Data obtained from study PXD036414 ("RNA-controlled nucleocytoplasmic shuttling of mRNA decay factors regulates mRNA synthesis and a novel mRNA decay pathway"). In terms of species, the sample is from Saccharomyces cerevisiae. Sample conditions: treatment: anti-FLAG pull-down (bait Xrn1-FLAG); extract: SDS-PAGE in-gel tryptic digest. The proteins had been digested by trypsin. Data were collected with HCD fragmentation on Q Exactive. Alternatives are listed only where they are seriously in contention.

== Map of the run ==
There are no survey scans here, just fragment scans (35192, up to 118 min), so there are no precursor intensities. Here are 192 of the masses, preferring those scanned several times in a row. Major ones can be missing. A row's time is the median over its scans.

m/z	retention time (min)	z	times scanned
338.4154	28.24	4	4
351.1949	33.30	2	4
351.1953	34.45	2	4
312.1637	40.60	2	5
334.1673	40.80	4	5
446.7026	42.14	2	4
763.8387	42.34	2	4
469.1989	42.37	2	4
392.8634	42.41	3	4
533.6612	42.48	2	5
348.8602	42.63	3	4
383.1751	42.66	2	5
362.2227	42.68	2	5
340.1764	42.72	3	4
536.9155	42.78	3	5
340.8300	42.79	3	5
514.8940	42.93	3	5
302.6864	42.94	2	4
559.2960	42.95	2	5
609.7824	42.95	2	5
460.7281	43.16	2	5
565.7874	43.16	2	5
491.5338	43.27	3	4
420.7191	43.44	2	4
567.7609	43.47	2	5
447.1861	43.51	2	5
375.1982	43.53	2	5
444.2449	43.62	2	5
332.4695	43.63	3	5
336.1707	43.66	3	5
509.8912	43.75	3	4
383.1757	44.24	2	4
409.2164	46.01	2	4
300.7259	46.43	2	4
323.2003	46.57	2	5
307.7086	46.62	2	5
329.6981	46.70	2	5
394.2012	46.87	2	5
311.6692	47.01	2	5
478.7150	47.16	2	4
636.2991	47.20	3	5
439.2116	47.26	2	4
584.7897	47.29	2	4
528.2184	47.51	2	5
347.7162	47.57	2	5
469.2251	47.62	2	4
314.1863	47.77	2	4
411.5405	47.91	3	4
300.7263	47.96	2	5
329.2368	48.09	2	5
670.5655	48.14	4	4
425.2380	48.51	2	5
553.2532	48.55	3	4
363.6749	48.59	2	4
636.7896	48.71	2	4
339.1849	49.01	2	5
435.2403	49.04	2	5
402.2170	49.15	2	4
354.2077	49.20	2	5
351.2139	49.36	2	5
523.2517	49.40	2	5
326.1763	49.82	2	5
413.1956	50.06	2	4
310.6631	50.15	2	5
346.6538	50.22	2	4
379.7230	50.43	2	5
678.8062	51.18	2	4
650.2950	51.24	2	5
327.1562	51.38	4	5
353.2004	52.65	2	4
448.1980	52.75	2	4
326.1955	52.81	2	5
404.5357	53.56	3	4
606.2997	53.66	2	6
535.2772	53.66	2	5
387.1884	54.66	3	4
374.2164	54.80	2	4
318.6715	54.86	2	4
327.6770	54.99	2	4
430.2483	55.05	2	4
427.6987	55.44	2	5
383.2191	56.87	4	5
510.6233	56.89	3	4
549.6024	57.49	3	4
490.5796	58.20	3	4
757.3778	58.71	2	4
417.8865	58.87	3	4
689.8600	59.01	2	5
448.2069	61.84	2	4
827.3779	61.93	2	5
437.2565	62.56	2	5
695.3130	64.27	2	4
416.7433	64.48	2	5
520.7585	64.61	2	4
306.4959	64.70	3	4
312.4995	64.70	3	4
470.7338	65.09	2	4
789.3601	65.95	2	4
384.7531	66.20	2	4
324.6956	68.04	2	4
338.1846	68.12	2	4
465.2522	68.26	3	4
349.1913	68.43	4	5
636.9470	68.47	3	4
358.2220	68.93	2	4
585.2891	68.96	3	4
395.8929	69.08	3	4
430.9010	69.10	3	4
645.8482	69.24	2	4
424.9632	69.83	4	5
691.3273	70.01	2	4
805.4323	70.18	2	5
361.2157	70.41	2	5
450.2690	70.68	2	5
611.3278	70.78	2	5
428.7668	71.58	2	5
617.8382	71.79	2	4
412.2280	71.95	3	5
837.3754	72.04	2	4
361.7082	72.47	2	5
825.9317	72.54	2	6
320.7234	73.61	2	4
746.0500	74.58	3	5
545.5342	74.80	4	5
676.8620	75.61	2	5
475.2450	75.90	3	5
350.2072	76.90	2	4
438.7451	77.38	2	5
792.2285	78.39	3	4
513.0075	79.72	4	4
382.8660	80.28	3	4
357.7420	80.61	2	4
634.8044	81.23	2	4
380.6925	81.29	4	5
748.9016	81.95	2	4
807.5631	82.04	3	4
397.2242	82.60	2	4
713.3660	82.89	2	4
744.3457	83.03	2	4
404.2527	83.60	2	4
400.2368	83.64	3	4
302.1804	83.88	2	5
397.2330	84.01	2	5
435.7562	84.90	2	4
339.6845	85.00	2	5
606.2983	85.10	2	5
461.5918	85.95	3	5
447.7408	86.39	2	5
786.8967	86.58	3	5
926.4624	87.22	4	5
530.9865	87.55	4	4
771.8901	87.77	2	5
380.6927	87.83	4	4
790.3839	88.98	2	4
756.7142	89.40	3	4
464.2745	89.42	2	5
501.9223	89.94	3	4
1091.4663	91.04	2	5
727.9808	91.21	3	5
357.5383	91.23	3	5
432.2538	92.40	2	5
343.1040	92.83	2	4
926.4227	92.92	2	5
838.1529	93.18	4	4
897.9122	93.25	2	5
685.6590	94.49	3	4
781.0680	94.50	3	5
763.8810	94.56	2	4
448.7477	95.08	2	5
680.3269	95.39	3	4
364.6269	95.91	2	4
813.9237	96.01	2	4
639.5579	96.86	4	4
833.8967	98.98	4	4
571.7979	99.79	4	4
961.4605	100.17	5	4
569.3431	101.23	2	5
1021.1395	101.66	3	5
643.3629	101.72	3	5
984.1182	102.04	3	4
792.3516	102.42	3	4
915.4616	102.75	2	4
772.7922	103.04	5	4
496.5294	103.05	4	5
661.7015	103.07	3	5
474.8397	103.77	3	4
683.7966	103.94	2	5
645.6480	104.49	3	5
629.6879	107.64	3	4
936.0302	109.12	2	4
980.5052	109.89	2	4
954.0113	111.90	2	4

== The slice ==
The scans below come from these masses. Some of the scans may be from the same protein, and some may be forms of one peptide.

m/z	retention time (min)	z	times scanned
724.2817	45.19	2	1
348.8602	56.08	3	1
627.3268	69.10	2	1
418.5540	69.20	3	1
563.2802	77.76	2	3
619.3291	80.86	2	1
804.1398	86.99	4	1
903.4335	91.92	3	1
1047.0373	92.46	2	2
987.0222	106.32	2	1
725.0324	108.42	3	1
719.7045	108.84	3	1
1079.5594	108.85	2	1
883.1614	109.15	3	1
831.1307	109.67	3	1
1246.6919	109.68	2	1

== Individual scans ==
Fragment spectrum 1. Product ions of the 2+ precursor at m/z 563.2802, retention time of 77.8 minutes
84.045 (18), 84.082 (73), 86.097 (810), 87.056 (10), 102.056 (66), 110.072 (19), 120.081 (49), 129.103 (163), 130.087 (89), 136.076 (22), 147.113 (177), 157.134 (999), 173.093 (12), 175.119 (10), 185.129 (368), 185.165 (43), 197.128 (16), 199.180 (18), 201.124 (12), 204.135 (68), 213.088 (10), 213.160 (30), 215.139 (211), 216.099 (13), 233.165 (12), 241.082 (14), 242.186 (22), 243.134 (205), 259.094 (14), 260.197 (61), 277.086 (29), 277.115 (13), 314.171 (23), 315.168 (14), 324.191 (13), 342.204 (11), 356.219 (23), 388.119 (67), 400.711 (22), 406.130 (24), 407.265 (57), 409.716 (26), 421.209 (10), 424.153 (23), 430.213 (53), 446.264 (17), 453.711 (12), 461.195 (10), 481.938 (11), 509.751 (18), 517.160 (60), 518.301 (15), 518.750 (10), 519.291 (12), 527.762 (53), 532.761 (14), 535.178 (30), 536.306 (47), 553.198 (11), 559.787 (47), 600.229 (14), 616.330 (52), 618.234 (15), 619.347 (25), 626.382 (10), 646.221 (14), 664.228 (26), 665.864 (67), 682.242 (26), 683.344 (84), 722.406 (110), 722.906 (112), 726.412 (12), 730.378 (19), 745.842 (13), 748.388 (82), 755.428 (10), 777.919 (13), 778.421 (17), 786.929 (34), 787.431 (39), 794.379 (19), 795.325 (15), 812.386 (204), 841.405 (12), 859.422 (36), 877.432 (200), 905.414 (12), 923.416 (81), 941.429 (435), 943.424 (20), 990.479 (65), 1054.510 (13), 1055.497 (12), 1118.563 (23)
Sequences that fit: {"ALEEM[Oxidation]EFIK": "very high, 99%"}
Peak labels: imm(E-H2O) at 84.045, imm(K-NH3) at 84.082, imm(L/I) at 86.097, imm(E) at 102.056, imm(F) at 120.081, y1-H2O at 129.103, y1-NH3 at 130.087, y1 at 147.113, a2 at 157.134, b2 at 185.129, int. EE-H2O at 241.082, y2-H2O at 242.186, int. EE at 259.094, y2 at 260.197, int. EM[Oxidation] at 277.086, b3 at 314.171, int. EEM[Oxidation]-H2O at 388.119, int. EEM[Oxidation] at 406.130, y3 at 407.265, int. M[Oxidation]EF at 424.153, y4-H2O at 518.301, y8-H2O++ at 518.750, y8++ at 527.762, y4 at 536.306, int. EM[Oxidation]EF at 553.198, y5-CH4SO at 619.347, y5 at 683.344, y6-CH4SO at 748.388, y6-H2O at 794.379, y6 at 812.386, y7-CH4SO at 877.432, y7-H2O at 923.416, y7 at 941.429, y8 at 1054.510
Apparently also in the isolation window: LEIVLKGDEKDLEGK (3+), giving y2 at 204.135, b2 at 243.134, b3 at 356.219, y4 at 446.264, y9 at 990.479, y10 at 1118.563

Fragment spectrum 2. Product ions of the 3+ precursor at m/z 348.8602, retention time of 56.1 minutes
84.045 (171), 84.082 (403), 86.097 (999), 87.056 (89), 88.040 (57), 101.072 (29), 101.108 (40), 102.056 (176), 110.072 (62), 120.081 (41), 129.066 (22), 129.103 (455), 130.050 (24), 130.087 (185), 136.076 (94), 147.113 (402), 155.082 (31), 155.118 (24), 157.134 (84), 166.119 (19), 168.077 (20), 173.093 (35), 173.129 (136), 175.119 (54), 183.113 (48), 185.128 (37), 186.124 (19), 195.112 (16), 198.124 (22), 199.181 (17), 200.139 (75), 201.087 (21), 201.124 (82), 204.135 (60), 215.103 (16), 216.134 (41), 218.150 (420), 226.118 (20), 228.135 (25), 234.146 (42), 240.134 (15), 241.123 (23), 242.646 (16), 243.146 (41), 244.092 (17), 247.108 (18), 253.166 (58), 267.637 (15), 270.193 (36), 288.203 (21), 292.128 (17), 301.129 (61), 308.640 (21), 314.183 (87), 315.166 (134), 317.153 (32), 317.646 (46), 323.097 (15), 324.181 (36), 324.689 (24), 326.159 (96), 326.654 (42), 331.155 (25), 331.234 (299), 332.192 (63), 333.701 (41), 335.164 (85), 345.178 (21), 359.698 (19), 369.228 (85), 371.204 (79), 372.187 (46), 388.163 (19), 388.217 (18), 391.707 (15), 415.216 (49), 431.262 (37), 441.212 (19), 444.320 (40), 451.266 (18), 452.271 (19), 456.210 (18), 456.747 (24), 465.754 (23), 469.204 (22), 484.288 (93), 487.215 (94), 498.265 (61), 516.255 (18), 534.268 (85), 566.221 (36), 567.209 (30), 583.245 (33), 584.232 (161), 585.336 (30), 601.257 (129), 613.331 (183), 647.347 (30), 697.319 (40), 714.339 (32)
Sequences that fit: {"KNEDNLLAK": "very high, 99%"}
Peak labels: imm(E-H2O) at 84.045, imm(K-NH3) at 84.082, imm(L/I) at 86.097, imm(N) at 87.056, imm(D) at 88.040, a1 at 101.108, imm(E) at 102.056, y1-H2O at 129.103, y1-NH3 at 130.087, y1 at 147.113, int. LA-CO at 157.134, y3++ at 166.119, int. LA at 185.128, y2-H2O at 200.139, y2-NH3 at 201.124, y2 at 218.150, b2-NH3 at 226.118, int. NL at 228.135, b2 at 243.146, int. NE at 244.092, b5-H2O++ at 292.128, b5++ at 301.129, y3 at 331.234, b3 at 372.187, y4 at 444.320, b4-H2O at 469.204, b4 at 487.215, b5-H2O at 583.245, b5-NH3 at 584.232, b5 at 601.257, b6-NH3 at 697.319, b6 at 714.339

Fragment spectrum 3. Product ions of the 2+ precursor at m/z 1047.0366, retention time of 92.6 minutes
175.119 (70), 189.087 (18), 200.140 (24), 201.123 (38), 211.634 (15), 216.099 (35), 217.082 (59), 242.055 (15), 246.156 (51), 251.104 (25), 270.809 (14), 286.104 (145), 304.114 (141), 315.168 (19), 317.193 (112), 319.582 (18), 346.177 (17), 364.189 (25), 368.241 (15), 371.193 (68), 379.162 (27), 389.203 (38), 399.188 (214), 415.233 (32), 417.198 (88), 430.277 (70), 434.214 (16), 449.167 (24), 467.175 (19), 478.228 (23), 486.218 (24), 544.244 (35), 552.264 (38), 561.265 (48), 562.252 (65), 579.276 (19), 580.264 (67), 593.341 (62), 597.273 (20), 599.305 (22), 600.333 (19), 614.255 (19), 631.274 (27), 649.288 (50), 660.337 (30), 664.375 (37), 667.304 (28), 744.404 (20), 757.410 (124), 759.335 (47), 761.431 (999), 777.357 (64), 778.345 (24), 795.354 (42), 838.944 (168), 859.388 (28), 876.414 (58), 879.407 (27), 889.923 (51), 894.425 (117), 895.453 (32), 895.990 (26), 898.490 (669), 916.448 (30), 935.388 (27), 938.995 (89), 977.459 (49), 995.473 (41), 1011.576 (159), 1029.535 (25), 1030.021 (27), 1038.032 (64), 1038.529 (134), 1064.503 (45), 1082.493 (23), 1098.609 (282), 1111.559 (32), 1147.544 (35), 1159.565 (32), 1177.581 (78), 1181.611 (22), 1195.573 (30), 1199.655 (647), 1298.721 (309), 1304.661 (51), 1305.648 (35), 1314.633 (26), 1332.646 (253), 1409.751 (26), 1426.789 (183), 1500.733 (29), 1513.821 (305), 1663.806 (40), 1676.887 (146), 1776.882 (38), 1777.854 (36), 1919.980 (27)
Sequences that fit: {"SESIYSQVTSLHPAYIAAR": "very high, 99%"}
Peak labels: y1 at 175.119, a2 at 189.087, int. SI at 201.123, int. SQ at 216.099, b2 at 217.082, y2 at 246.156, int. YS at 251.104, b3-H2O at 286.104, b3 at 304.114, int. SQV at 315.168, y3 at 317.193, int. SIY-H2O at 346.177, int. SIY at 364.189, int. YSQ at 379.162, a4 at 389.203, b4-H2O at 399.188, b4 at 417.198, y4 at 430.277, int. YSQV at 478.228, a5 at 552.264, b5-H2O at 562.252, b5 at 580.264, y5 at 593.341, y11++ at 600.333, b6-H2O at 649.288, y6 at 664.375, b6 at 667.304, y7-NH3 at 744.404, y14++ at 757.410, y7 at 761.431, b7 at 795.354, y15++ at 838.944, b8-H2O at 876.414, b8 at 894.425, y8 at 898.490, y17++ at 938.995, b9-H2O at 977.459, b9 at 995.473, y9 at 1011.576, precursor-H2O++ at 1038.032, precursor-NH3++ at 1038.529, b10-H2O at 1064.503, b10 at 1082.493, y10 at 1098.609, b11-H2O at 1177.581, b11 at 1195.573, y11 at 1199.655, y12 at 1298.721, b12-H2O at 1314.633, b12 at 1332.646, y13-NH3 at 1409.751, y13 at 1426.789, b14 at 1500.733, y14 at 1513.821, b15 at 1663.806, y15 at 1676.887, b16 at 1776.882

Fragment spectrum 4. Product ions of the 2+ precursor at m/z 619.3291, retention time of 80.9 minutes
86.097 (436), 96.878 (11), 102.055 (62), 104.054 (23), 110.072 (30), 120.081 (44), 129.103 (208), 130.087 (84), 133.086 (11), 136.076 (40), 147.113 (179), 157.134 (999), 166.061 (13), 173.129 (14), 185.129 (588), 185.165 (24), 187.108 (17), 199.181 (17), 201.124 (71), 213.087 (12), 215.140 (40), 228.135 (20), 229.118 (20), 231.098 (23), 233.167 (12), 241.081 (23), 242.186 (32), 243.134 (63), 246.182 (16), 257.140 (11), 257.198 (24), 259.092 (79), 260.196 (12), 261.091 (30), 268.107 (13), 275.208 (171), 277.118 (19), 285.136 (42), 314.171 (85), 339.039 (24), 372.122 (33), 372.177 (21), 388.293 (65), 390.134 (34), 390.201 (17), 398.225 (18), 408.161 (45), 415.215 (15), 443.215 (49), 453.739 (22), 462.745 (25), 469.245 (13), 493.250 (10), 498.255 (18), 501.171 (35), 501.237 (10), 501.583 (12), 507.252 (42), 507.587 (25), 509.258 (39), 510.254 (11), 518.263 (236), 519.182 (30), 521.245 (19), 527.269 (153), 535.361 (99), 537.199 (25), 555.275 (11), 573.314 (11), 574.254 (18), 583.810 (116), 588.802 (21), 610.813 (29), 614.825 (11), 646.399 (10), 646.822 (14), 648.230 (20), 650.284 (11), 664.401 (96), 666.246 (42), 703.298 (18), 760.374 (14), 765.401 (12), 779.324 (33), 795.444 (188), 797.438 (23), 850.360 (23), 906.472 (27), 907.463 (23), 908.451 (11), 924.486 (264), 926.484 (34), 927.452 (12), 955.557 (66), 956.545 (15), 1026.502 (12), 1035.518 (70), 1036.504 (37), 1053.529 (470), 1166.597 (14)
Compared with scan 1, this peptide measures about 112.10 Da heavier. Recurring here: that scan's b2, b3 and y1. Shifted by that mass, divided by the ion's charge: that scan's y5 to 795.444 (y6 here), y6 to 924.486 (y7 here), y7 to 1053.529 (y8 here), y8++ to 583.810 (y9++ here).
Sequences that fit: {"ALEEMEFIKK": "very high, 99%"}
Peak labels: imm(L/I) at 86.097, imm(E) at 102.055, imm(M) at 104.054, imm(F) at 120.081, y1-H2O at 129.103, y1-NH3 at 130.087, y1 at 147.113, a2 at 157.134, b2 at 185.129, int. LE-CO at 215.140, int. EE-CO at 231.098, int. EE-H2O at 241.081, int. IK at 242.186, int. LE at 243.134, y2-H2O at 257.198, int. EE at 259.092, int. EM at 261.091, y2 at 275.208, int. EF at 277.118, b3 at 314.171, int. EEM-H2O at 372.122, int. LEE at 372.177, y3 at 388.293, int. EEM at 390.134, int. EFI at 390.201, y6++ at 398.225, int. MEF at 408.161, b4 at 443.215, y7-H2O++ at 453.739, y7++ at 462.745, y8-H2O++ at 518.263, int. MEFI at 521.245, y8++ at 527.269, y4 at 535.361, int. EMEF at 537.199, b5 at 574.254, y9++ at 583.810, precursor-NH3++ at 610.813, y5-H2O at 646.399, y5 at 664.401, b6 at 703.298, y6 at 795.444, b7 at 850.360, y7-H2O at 906.472, y7-NH3 at 907.463, y7 at 924.486, y8-H2O at 1035.518, y8-NH3 at 1036.504, y8 at 1053.529

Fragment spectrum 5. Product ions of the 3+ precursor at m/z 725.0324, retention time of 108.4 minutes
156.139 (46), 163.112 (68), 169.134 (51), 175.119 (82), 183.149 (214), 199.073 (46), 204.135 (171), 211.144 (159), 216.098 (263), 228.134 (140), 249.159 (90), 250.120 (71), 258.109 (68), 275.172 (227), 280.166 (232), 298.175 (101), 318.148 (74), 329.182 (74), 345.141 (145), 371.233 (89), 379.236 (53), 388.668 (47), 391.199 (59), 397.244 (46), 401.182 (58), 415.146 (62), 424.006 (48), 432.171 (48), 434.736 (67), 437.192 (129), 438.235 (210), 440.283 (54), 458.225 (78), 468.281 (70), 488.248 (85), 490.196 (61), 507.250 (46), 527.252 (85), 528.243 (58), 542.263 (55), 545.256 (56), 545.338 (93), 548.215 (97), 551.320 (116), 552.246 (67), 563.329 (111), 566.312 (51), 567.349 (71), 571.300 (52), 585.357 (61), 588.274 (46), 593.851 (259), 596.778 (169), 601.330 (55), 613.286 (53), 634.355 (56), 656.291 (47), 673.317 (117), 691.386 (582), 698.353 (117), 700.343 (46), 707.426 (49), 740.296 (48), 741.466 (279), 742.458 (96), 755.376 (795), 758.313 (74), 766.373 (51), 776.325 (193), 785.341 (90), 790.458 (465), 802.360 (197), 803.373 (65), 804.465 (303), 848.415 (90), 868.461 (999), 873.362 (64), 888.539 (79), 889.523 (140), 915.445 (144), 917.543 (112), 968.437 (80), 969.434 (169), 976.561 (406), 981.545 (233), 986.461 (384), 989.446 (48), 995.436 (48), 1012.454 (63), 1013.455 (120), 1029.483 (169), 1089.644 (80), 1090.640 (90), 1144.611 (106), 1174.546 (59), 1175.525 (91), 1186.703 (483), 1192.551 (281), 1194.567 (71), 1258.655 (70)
Sequences that fit: {"TNESLQELNYILGM[Oxidation]LYAGK": "very high, 99%"}
Peak labels: b2-NH3 at 199.073, y2 at 204.135, b2 at 216.098, y3 at 275.172, int. LGM[Oxidation] at 318.148, int. SLQ at 329.182, b3 at 345.141, int. LNY at 391.199, b4-NH3 at 415.146, b4 at 432.171, y8++ at 434.736, y4 at 438.235, int. ESLQ at 458.225, b5-H2O at 527.252, b5 at 545.256, y5 at 551.320, y6-CH4SO at 634.355, b6-NH3 at 656.291, b6 at 673.317, y6 at 698.353, y7 at 755.376, b7 at 802.360, y8-CH4SO at 804.465, y8 at 868.461, b8 at 915.445, y9-CH4SO at 917.543, y9 at 981.545, b9-NH3 at 1012.454, b9 at 1029.483, y10 at 1144.611, b10-H2O at 1174.546, b10-NH3 at 1175.525, b10 at 1192.551, y11 at 1258.655

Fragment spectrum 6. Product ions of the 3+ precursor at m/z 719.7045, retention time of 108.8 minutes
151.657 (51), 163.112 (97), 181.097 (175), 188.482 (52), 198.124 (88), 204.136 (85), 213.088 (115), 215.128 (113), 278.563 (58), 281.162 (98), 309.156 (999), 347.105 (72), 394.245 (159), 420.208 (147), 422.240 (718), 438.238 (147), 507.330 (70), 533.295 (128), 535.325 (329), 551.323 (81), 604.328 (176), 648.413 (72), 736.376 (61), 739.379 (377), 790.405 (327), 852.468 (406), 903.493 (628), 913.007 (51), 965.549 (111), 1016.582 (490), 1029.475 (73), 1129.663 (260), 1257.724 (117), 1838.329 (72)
Relative to scan 5, this peptide measures about 15.98 Da lighter. The peaks in common include scan 5's b9, y2, y4 and y5. Moved by the same mass: that scan's y7 to 739.379, y8 to 852.468, y9 to 965.549.
Sequences that fit: {"TNESLQELNYILGMLYAGK": "high, 90%"}
Peak labels: y2 at 204.136, y4 at 438.238, y5 at 551.323, y7 at 739.379, y8 at 852.468, y9 at 965.549, b9 at 1029.475

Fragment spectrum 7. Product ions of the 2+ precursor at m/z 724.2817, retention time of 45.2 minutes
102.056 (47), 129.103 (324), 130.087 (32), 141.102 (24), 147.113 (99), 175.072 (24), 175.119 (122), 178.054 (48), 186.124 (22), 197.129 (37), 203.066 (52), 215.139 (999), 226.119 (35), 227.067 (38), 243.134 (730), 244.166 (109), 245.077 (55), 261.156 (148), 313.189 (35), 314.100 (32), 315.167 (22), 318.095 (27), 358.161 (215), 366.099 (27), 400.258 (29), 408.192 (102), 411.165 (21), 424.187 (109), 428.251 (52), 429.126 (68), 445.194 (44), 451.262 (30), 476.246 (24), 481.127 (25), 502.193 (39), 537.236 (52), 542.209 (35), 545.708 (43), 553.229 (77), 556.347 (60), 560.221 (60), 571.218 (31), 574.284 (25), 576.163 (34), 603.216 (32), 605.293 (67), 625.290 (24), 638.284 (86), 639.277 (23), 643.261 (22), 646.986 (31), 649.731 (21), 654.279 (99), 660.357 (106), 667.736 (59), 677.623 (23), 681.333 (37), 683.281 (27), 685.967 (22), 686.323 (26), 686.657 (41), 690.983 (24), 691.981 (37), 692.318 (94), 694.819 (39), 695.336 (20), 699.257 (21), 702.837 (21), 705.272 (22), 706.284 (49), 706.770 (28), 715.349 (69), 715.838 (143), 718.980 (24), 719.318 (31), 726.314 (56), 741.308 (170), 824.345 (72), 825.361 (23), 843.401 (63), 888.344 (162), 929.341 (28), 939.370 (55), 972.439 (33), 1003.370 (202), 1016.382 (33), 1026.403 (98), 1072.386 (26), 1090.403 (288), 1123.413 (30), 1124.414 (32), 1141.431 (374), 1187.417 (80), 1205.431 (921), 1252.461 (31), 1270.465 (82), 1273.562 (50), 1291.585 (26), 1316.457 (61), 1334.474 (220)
Sequences that fit: {"IEDSDM[Oxidation]STEM[Dioxidation]NK": "high, 90%"}
Peak labels: imm(E) at 102.056, y1-H2O at 129.103, y1-NH3 at 130.087, y1 at 147.113, int. DS-CO at 175.072, int. DS at 203.066, a2 at 215.139, int. ED-H2O at 227.067, b2 at 243.134, int. ED at 245.077, y2 at 261.156, int. DSD at 318.095, b3 at 358.161, y3 at 424.187, b4 at 445.194, y8++ at 502.193, b5-H2O at 542.209, y9++ at 545.708, y4 at 553.229, b5 at 560.221, y10-CH4SO++ at 571.218, y10++ at 603.216, b6-CH4SO at 643.261, y5 at 654.279, y11++ at 667.736, y6 at 741.308, y7-CH4SO at 824.345, y7 at 888.344, y8-CH4SO at 939.370, y8 at 1003.370, y9-CH4SO at 1026.403, y9-H2O at 1072.386, y9 at 1090.403, b10-CH4SO at 1123.413, b10-CH4SO iso1 at 1124.414, y10-CH4SO at 1141.431, b10 at 1187.417, y10 at 1205.431, y11-H2O at 1316.457, y11 at 1334.474

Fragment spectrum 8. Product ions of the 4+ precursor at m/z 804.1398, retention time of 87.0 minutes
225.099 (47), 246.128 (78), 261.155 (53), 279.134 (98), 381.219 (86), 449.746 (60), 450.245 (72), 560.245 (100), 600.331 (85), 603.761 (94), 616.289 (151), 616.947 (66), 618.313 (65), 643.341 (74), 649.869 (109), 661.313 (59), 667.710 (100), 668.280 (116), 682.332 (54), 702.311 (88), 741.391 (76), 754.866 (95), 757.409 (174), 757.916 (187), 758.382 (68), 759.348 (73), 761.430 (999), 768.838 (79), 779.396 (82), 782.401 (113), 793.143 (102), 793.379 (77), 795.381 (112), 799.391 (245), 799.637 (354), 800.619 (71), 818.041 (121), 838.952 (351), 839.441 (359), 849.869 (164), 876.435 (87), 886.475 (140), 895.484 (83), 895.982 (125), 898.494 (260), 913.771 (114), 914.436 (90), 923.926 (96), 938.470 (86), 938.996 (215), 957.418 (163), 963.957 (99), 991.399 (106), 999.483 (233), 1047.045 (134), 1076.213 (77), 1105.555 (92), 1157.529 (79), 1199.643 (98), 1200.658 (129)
Sequences that fit: {"TNEKNDC[Carbamidomethyl]EKSESIYSQVTSLHPAYIAAR via the M+2 peak": "high, 90%"}
Peak labels: y7++ at 381.219, y8++ at 449.746, y8++ iso1 at 450.245, b9++ at 560.245, y11++ at 600.331, b10++ at 603.761, y12++ at 649.869, b11++ at 668.280, b6 at 702.311, y14++ at 757.409, y14++ iso1 at 757.916, y7 at 761.430, precursor-NH3++++ at 799.391, precursor-NH3++++ iso1 at 799.637, y15++ at 838.952, b14++ at 849.869, y16-H2O++ at 886.475, y16++ at 895.484, y16++ iso1 at 895.982, y8 at 898.494, y24+++ at 913.771, y17++ at 938.996, b16++ at 957.418, y26+++ at 999.483, y19++ at 1047.045, b20++ at 1157.529, y11 at 1199.643

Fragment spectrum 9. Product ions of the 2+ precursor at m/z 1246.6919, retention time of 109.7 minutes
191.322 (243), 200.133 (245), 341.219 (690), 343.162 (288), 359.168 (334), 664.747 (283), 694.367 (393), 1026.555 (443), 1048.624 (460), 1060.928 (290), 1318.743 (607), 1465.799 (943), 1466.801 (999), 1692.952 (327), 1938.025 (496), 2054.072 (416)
Sequences that fit: {"VLQVDPFNIFAAQGLAIIFAESK via the M+1 peak": "high, 90%"}
Peak labels: b3 at 341.219, int. QVD at 343.162, y6 at 694.367, b9 at 1026.555, y10 at 1048.624, y13 at 1318.743, y14 at 1465.799, y14 iso1 at 1466.801, y16 at 1692.952

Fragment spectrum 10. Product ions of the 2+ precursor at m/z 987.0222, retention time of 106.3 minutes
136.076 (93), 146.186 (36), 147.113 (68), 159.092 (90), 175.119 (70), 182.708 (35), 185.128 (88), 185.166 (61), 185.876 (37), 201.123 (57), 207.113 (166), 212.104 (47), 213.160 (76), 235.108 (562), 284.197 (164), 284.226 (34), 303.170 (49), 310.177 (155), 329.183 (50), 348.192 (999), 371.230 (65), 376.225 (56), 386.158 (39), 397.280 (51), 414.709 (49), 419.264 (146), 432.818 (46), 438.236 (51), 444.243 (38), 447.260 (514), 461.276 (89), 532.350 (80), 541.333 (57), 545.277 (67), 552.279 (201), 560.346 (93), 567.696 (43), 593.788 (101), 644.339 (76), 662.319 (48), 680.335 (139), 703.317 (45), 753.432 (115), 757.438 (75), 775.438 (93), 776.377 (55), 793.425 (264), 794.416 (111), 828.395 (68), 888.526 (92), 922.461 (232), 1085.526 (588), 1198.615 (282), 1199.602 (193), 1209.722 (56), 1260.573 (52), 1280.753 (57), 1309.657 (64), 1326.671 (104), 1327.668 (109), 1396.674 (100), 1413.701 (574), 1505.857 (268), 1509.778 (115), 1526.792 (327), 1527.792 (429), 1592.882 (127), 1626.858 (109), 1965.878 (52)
Sequences that fit: {"AYLVISQLYELQNQYK": "very high, 99%"}
Peak labels: imm(Y) at 136.076, y1 at 147.113, int. LV-CO at 185.166, int. IS at 201.123, a2 at 207.113, int. LV at 213.160, b2 at 235.108, y2 at 310.177, int. ISQ at 329.183, b3 at 348.192, int. YLV at 376.225, a4 at 419.264, y3 at 438.236, b4 at 447.260, a5 at 532.350, y4 at 552.279, b5 at 560.346, y5 at 680.335, b7 at 775.438, y6 at 793.425, b8 at 888.526, y7 at 922.461, y8 at 1085.526, y9 at 1198.615, y10-NH3 at 1309.657, y10 at 1326.671, y10 iso1 at 1327.668, y11-NH3 at 1396.674, y11 at 1413.701, y12-NH3 at 1509.778, y12 at 1526.792, y12 iso1 at 1527.792

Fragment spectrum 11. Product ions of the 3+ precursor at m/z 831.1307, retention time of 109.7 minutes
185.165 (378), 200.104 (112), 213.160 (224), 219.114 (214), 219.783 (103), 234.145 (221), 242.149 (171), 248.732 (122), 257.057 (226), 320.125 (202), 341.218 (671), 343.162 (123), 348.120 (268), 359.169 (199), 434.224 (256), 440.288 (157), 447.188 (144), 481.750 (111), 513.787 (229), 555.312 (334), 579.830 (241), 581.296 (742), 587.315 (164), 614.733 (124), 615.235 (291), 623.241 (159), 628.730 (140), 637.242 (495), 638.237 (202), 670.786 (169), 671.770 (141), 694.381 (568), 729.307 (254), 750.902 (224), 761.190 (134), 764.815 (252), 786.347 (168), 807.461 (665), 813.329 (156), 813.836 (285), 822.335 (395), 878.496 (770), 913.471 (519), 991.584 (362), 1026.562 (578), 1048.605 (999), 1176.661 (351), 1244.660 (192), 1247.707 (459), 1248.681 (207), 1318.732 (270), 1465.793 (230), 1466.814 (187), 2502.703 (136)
Sequences that fit: {"VLQVDPFNIFAAQGLAIIFAESK": "high, 90%"}
Peak labels: a2 at 185.165, int. AQ at 200.104, b2 at 213.160, int. FA at 219.114, y2 at 234.145, int. LQ at 242.149, b3 at 341.218, int. QVD at 343.162, int. PFN at 359.169, y4 at 434.224, b4 at 440.288, b5 at 555.312, y11-H2O++ at 579.830, y5 at 581.296, y6 at 694.381, y7 at 807.461, y8 at 878.496, b8 at 913.471, y9 at 991.584, b9 at 1026.562, y10 at 1048.605, y11 at 1176.661, b11 at 1244.660, y12 at 1247.707, y13 at 1318.732, y14 at 1465.793

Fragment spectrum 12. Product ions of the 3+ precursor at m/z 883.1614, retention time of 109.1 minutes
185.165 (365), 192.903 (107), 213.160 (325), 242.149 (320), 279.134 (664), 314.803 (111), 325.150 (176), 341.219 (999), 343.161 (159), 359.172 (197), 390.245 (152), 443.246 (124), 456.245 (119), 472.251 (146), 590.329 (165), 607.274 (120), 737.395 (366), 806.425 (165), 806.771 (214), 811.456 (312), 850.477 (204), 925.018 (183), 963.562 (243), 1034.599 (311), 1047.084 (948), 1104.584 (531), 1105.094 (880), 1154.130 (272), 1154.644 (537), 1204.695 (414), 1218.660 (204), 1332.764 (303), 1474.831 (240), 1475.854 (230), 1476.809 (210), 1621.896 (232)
Relative to scan 11, this peptide measures about 156.09 Da heavier. The peaks in common include that scan's b2 and b3. Shifted by that mass: scan 11's y2 to 390.245 (y3 here), y4 to 590.329 (y5 here), y5 to 737.395 (y6 here), y6 to 850.477 (y7 here), y7 to 963.562 (y8 here).
Sequences that fit: {"VLQVDPFNIFAAQGLAIIFAESKR": "very high, 99%"}
Peak labels: a2 at 185.165, b2 at 213.160, int. LQ at 242.149, b3 at 341.219, int. QVD at 343.161, int. PFN at 359.172, y3 at 390.245, int. LQVD at 456.245, y5 at 590.329, y6 at 737.395, y15++ at 811.456, y7 at 850.477, y17++ at 925.018, y8 at 963.562, y9 at 1034.599, y19++ at 1047.084, y20++ at 1104.584, y20++ iso1 at 1105.094, y21++ at 1154.130, y11 at 1204.695, y12 at 1332.764, y14 at 1474.831, y15 at 1621.896

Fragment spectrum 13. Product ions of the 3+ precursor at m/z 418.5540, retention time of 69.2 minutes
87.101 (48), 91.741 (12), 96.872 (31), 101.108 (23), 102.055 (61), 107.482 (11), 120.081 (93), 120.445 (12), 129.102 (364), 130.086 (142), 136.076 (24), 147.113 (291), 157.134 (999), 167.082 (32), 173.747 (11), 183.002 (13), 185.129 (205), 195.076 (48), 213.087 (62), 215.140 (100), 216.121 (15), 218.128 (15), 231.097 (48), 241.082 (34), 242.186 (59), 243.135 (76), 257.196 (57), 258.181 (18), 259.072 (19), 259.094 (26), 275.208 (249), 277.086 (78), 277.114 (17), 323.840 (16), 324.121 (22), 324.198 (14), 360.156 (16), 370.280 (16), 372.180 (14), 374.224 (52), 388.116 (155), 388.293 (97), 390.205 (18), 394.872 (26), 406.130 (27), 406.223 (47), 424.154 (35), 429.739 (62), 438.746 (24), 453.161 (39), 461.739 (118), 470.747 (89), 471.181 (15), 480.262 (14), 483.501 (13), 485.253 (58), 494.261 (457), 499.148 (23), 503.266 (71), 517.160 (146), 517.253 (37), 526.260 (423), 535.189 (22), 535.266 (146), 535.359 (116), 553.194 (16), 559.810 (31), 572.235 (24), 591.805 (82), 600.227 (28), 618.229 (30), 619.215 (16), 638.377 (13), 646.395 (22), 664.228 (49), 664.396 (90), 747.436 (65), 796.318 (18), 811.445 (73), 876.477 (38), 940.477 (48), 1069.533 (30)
Relative to scan 4, this peptide measures about 16.00 Da heavier. Recurring here: that scan's b2, y1, y2, y3, y4 and y5. Moved by the same mass, divided by the ion's charge: scan 4's y6 to 811.445, y6++ to 406.223, y7 to 940.477, y7++ to 470.747, y8 to 1069.533.
Sequences that fit: {"ALEEM[Oxidation]EFIKK": "very high, 99%"}
Peak labels: imm(K) at 101.108, imm(E) at 102.055, imm(F) at 120.081, y1-H2O at 129.102, y1-NH3 at 130.086, y1 at 147.113, a2 at 157.134, b2 at 185.129, int. LE-CO at 215.140, int. EE-CO at 231.097, int. EE-H2O at 241.082, int. IK at 242.186, int. LE at 243.135, y2-H2O at 257.196, y2-NH3 at 258.181, int. EE at 259.094, y2 at 275.208, int. EM[Oxidation] at 277.086, y5-NH3++ at 324.198, y3-H2O at 370.280, y6-CH4SO++ at 374.224, int. EEM[Oxidation]-H2O at 388.116, y3 at 388.293, int. EFI at 390.205, y9+++ at 394.872, int. EEM[Oxidation] at 406.130, y6++ at 406.223, int. M[Oxidation]EF at 424.154, y7-CH4SO++ at 438.746, y7-H2O++ at 461.739, y7++ at 470.747, y8-CH4SO++ at 503.266, y8-H2O++ at 526.260, y8++ at 535.266, y4 at 535.359, int. EM[Oxidation]EF at 553.194, y9-CH4SO++ at 559.810, b5-H2O at 572.235, y9++ at 591.805, y5-H2O at 646.395, y5 at 664.396, y6-CH4SO at 747.436, y6 at 811.445, y7 at 940.477, y8 at 1069.533

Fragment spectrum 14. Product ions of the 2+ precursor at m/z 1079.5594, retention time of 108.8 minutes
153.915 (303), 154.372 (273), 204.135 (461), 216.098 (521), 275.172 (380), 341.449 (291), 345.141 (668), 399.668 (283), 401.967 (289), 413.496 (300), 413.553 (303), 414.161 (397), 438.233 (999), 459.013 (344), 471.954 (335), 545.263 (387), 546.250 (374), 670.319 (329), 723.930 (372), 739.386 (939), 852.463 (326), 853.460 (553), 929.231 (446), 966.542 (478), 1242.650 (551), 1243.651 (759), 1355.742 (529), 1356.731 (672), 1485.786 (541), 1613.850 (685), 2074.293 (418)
Sequences that fit: {"TNESLQELNYILGMLYAGK via the M+1 peak": "low, 55%", "TNESLQELN[Deamidated]YILGMLYAGK": "very low, 30%"}
The 1 Da shift has two readings: isotope or deamidation.
Peak labels (top candidate): y2 at 204.135, b2 at 216.098, y3 at 275.172, b3 at 345.141, b4-H2O at 414.161, y4 at 438.233, b5 at 545.263, y7 at 739.386, y8 at 852.463, y8 iso1 at 853.460, y11 at 1242.650, y11 iso1 at 1243.651, y12 at 1355.742

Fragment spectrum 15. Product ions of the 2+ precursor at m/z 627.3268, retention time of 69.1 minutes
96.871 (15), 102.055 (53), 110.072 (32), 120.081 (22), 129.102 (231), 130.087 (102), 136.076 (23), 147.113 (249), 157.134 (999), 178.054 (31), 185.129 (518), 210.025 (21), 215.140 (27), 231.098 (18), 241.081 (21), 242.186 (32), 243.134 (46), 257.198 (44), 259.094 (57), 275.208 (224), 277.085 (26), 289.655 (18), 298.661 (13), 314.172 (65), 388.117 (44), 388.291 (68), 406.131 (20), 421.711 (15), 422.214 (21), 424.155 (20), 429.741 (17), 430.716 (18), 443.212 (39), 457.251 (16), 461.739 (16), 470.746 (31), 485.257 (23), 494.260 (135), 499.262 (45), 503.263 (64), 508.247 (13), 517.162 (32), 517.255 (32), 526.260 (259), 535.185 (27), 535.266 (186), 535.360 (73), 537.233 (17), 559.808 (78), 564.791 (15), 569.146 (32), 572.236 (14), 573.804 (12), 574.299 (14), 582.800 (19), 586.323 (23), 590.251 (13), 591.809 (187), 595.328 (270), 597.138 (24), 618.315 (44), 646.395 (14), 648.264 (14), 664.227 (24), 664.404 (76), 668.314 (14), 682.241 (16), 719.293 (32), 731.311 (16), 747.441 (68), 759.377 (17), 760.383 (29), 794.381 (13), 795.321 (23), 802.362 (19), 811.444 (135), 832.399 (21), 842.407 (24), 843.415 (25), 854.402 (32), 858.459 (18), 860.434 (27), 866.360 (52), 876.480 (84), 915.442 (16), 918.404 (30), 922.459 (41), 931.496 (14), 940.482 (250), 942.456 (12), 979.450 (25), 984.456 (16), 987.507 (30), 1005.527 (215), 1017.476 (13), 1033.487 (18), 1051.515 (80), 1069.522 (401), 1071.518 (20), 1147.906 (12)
The same neutral mass as scan 13, at another charge and at about the same time. Recurring here: scan 13's y4, y5, y6, y7, y7++, y8, y8++ and y9++.
Sequences that fit: {"ALEEM[Oxidation]EFIKK": "very high, 99%"}
Peak labels: imm(E) at 102.055, imm(F) at 120.081, y1-H2O at 129.102, y1-NH3 at 130.087, y1 at 147.113, a2 at 157.134, b2 at 185.129, int. LE-CO at 215.140, int. EE-CO at 231.098, int. EE-H2O at 241.081, int. IK at 242.186, int. LE at 243.134, y2-H2O at 257.198, int. EE at 259.094, y2 at 275.208, int. EM[Oxidation] at 277.085, b3 at 314.172, int. EEM[Oxidation]-H2O at 388.117, y3 at 388.291, int. EEM[Oxidation] at 406.131, int. M[Oxidation]EF at 424.155, b4 at 443.212, y7-H2O++ at 461.739, y7++ at 470.746, y8-CH4SO++ at 503.263, y8-H2O++ at 526.260, y8++ at 535.266, y4 at 535.360, y9-CH4SO++ at 559.808, b5-H2O at 572.236, y9-H2O++ at 582.800, b5 at 590.251, y9++ at 591.809, precursor-CH4SO++ at 595.328, y5-H2O at 646.395, y5 at 664.404, b6 at 719.293, y6-CH4SO at 747.441, b7-CH4SO at 802.362, y6 at 811.444, b7 at 866.360, y7-CH4SO at 876.480, b8-CH4SO at 915.442, y7 at 940.482, b8 at 979.450, y8-CH4SO at 1005.527, y8-H2O at 1051.515, y8 at 1069.522

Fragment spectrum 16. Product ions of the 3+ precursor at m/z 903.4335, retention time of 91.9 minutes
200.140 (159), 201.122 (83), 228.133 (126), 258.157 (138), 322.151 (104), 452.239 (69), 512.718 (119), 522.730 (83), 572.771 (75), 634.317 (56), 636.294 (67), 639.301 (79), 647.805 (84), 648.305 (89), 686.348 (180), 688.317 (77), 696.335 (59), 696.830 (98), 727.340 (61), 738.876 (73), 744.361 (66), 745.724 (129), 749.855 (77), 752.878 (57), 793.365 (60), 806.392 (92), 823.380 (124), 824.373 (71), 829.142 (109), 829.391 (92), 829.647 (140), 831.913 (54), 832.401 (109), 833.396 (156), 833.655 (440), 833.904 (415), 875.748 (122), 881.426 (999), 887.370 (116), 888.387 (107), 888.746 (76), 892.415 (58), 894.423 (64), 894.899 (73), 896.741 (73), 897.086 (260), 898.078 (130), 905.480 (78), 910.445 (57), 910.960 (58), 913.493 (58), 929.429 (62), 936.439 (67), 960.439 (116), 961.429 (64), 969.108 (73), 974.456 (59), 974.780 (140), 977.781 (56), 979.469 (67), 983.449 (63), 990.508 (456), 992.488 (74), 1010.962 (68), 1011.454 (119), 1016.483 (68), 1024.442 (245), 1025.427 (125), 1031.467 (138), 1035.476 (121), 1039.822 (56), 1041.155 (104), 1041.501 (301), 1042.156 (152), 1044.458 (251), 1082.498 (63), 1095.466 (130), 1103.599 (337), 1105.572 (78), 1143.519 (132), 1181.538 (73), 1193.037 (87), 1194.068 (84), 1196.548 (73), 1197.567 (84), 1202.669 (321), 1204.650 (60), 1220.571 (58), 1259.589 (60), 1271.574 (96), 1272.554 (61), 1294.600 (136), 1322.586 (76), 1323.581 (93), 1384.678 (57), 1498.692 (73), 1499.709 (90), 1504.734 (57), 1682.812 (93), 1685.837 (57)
Sequences that fit: {"VRDSLDNEDVQLNLAHC[Carbamidomethyl]YLEM[Oxidation]R via the M+2 peak": "very high, 99%"}
Peak labels: y2-CH4SO at 258.157, y2 at 322.151, y7++ at 512.718, b9++ at 522.730, b11++ at 636.294, b6 at 686.348, y5 at 727.340, b13++ at 749.855, b14++ at 806.392, y13-NH3++ at 823.380, y13++ at 831.913, b15-NH3++ at 833.396, b15-NH3++ iso1 at 833.904, precursor-CH4SO+++ at 881.426, y6 at 887.370, precursor-H2O+++ at 896.741, precursor-NH3+++ at 897.086, b16++ at 910.445, b8 at 929.429, y16++ at 1010.962, y16++ iso1 at 1011.454, y7 at 1024.442, y8-CH4SO at 1031.467, b9 at 1044.458, y8 at 1095.466, b10 at 1143.519, b20++ at 1193.037, b11 at 1271.574, y10 at 1322.586, y10 iso1 at 1323.581, b12 at 1384.678, b13 at 1498.692, b15 at 1682.812

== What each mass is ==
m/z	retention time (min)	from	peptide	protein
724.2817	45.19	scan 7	IEDSDM[Oxidation]STEM[Dioxidation]NK	CTR9
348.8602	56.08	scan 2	KNEDNLLAK	CTR9
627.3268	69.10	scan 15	ALEEM[Oxidation]EFIKK	CTR9
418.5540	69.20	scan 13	ALEEM[Oxidation]EFIKK	CTR9
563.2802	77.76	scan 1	ALEEM[Oxidation]EFIK	CTR9
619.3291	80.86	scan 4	ALEEMEFIKK	CTR9
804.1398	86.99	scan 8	TNEKNDC[Carbamidomethyl]EKSESIYSQVTSLHPAYIAAR via the M+2 peak	CTR9
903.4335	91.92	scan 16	VRDSLDNEDVQLNLAHC[Carbamidomethyl]YLEM[Oxidation]R via the M+2 peak	CTR9
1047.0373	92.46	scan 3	SESIYSQVTSLHPAYIAAR	CTR9
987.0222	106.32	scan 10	AYLVISQLYELQNQYK	CTR9
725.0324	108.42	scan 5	TNESLQELNYILGM[Oxidation]LYAGK	CTR9
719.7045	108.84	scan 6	TNESLQELNYILGMLYAGK	CTR9
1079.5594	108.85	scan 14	TNESLQELNYILGMLYAGK via the M+1 peak (uncertain)	CTR9
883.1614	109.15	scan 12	VLQVDPFNIFAAQGLAIIFAESKR	CTR9
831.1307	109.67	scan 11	VLQVDPFNIFAAQGLAIIFAESK	CTR9
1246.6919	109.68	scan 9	VLQVDPFNIFAAQGLAIIFAESK via the M+1 peak	CTR9

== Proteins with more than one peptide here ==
- Scans 1, 2, 3, 4, 5, 6, 7, 8, 9, 10, 11, 12, 13, 14, 15 and 16: 11 peptides of RNA polymerase-associated protein CTR9 (CTR9, P89105). These scans cover residues 367-375, 401-419, 464-479, 488-497, 549-576, 589-600, 690-713 and 724-745 of its 1077 residues.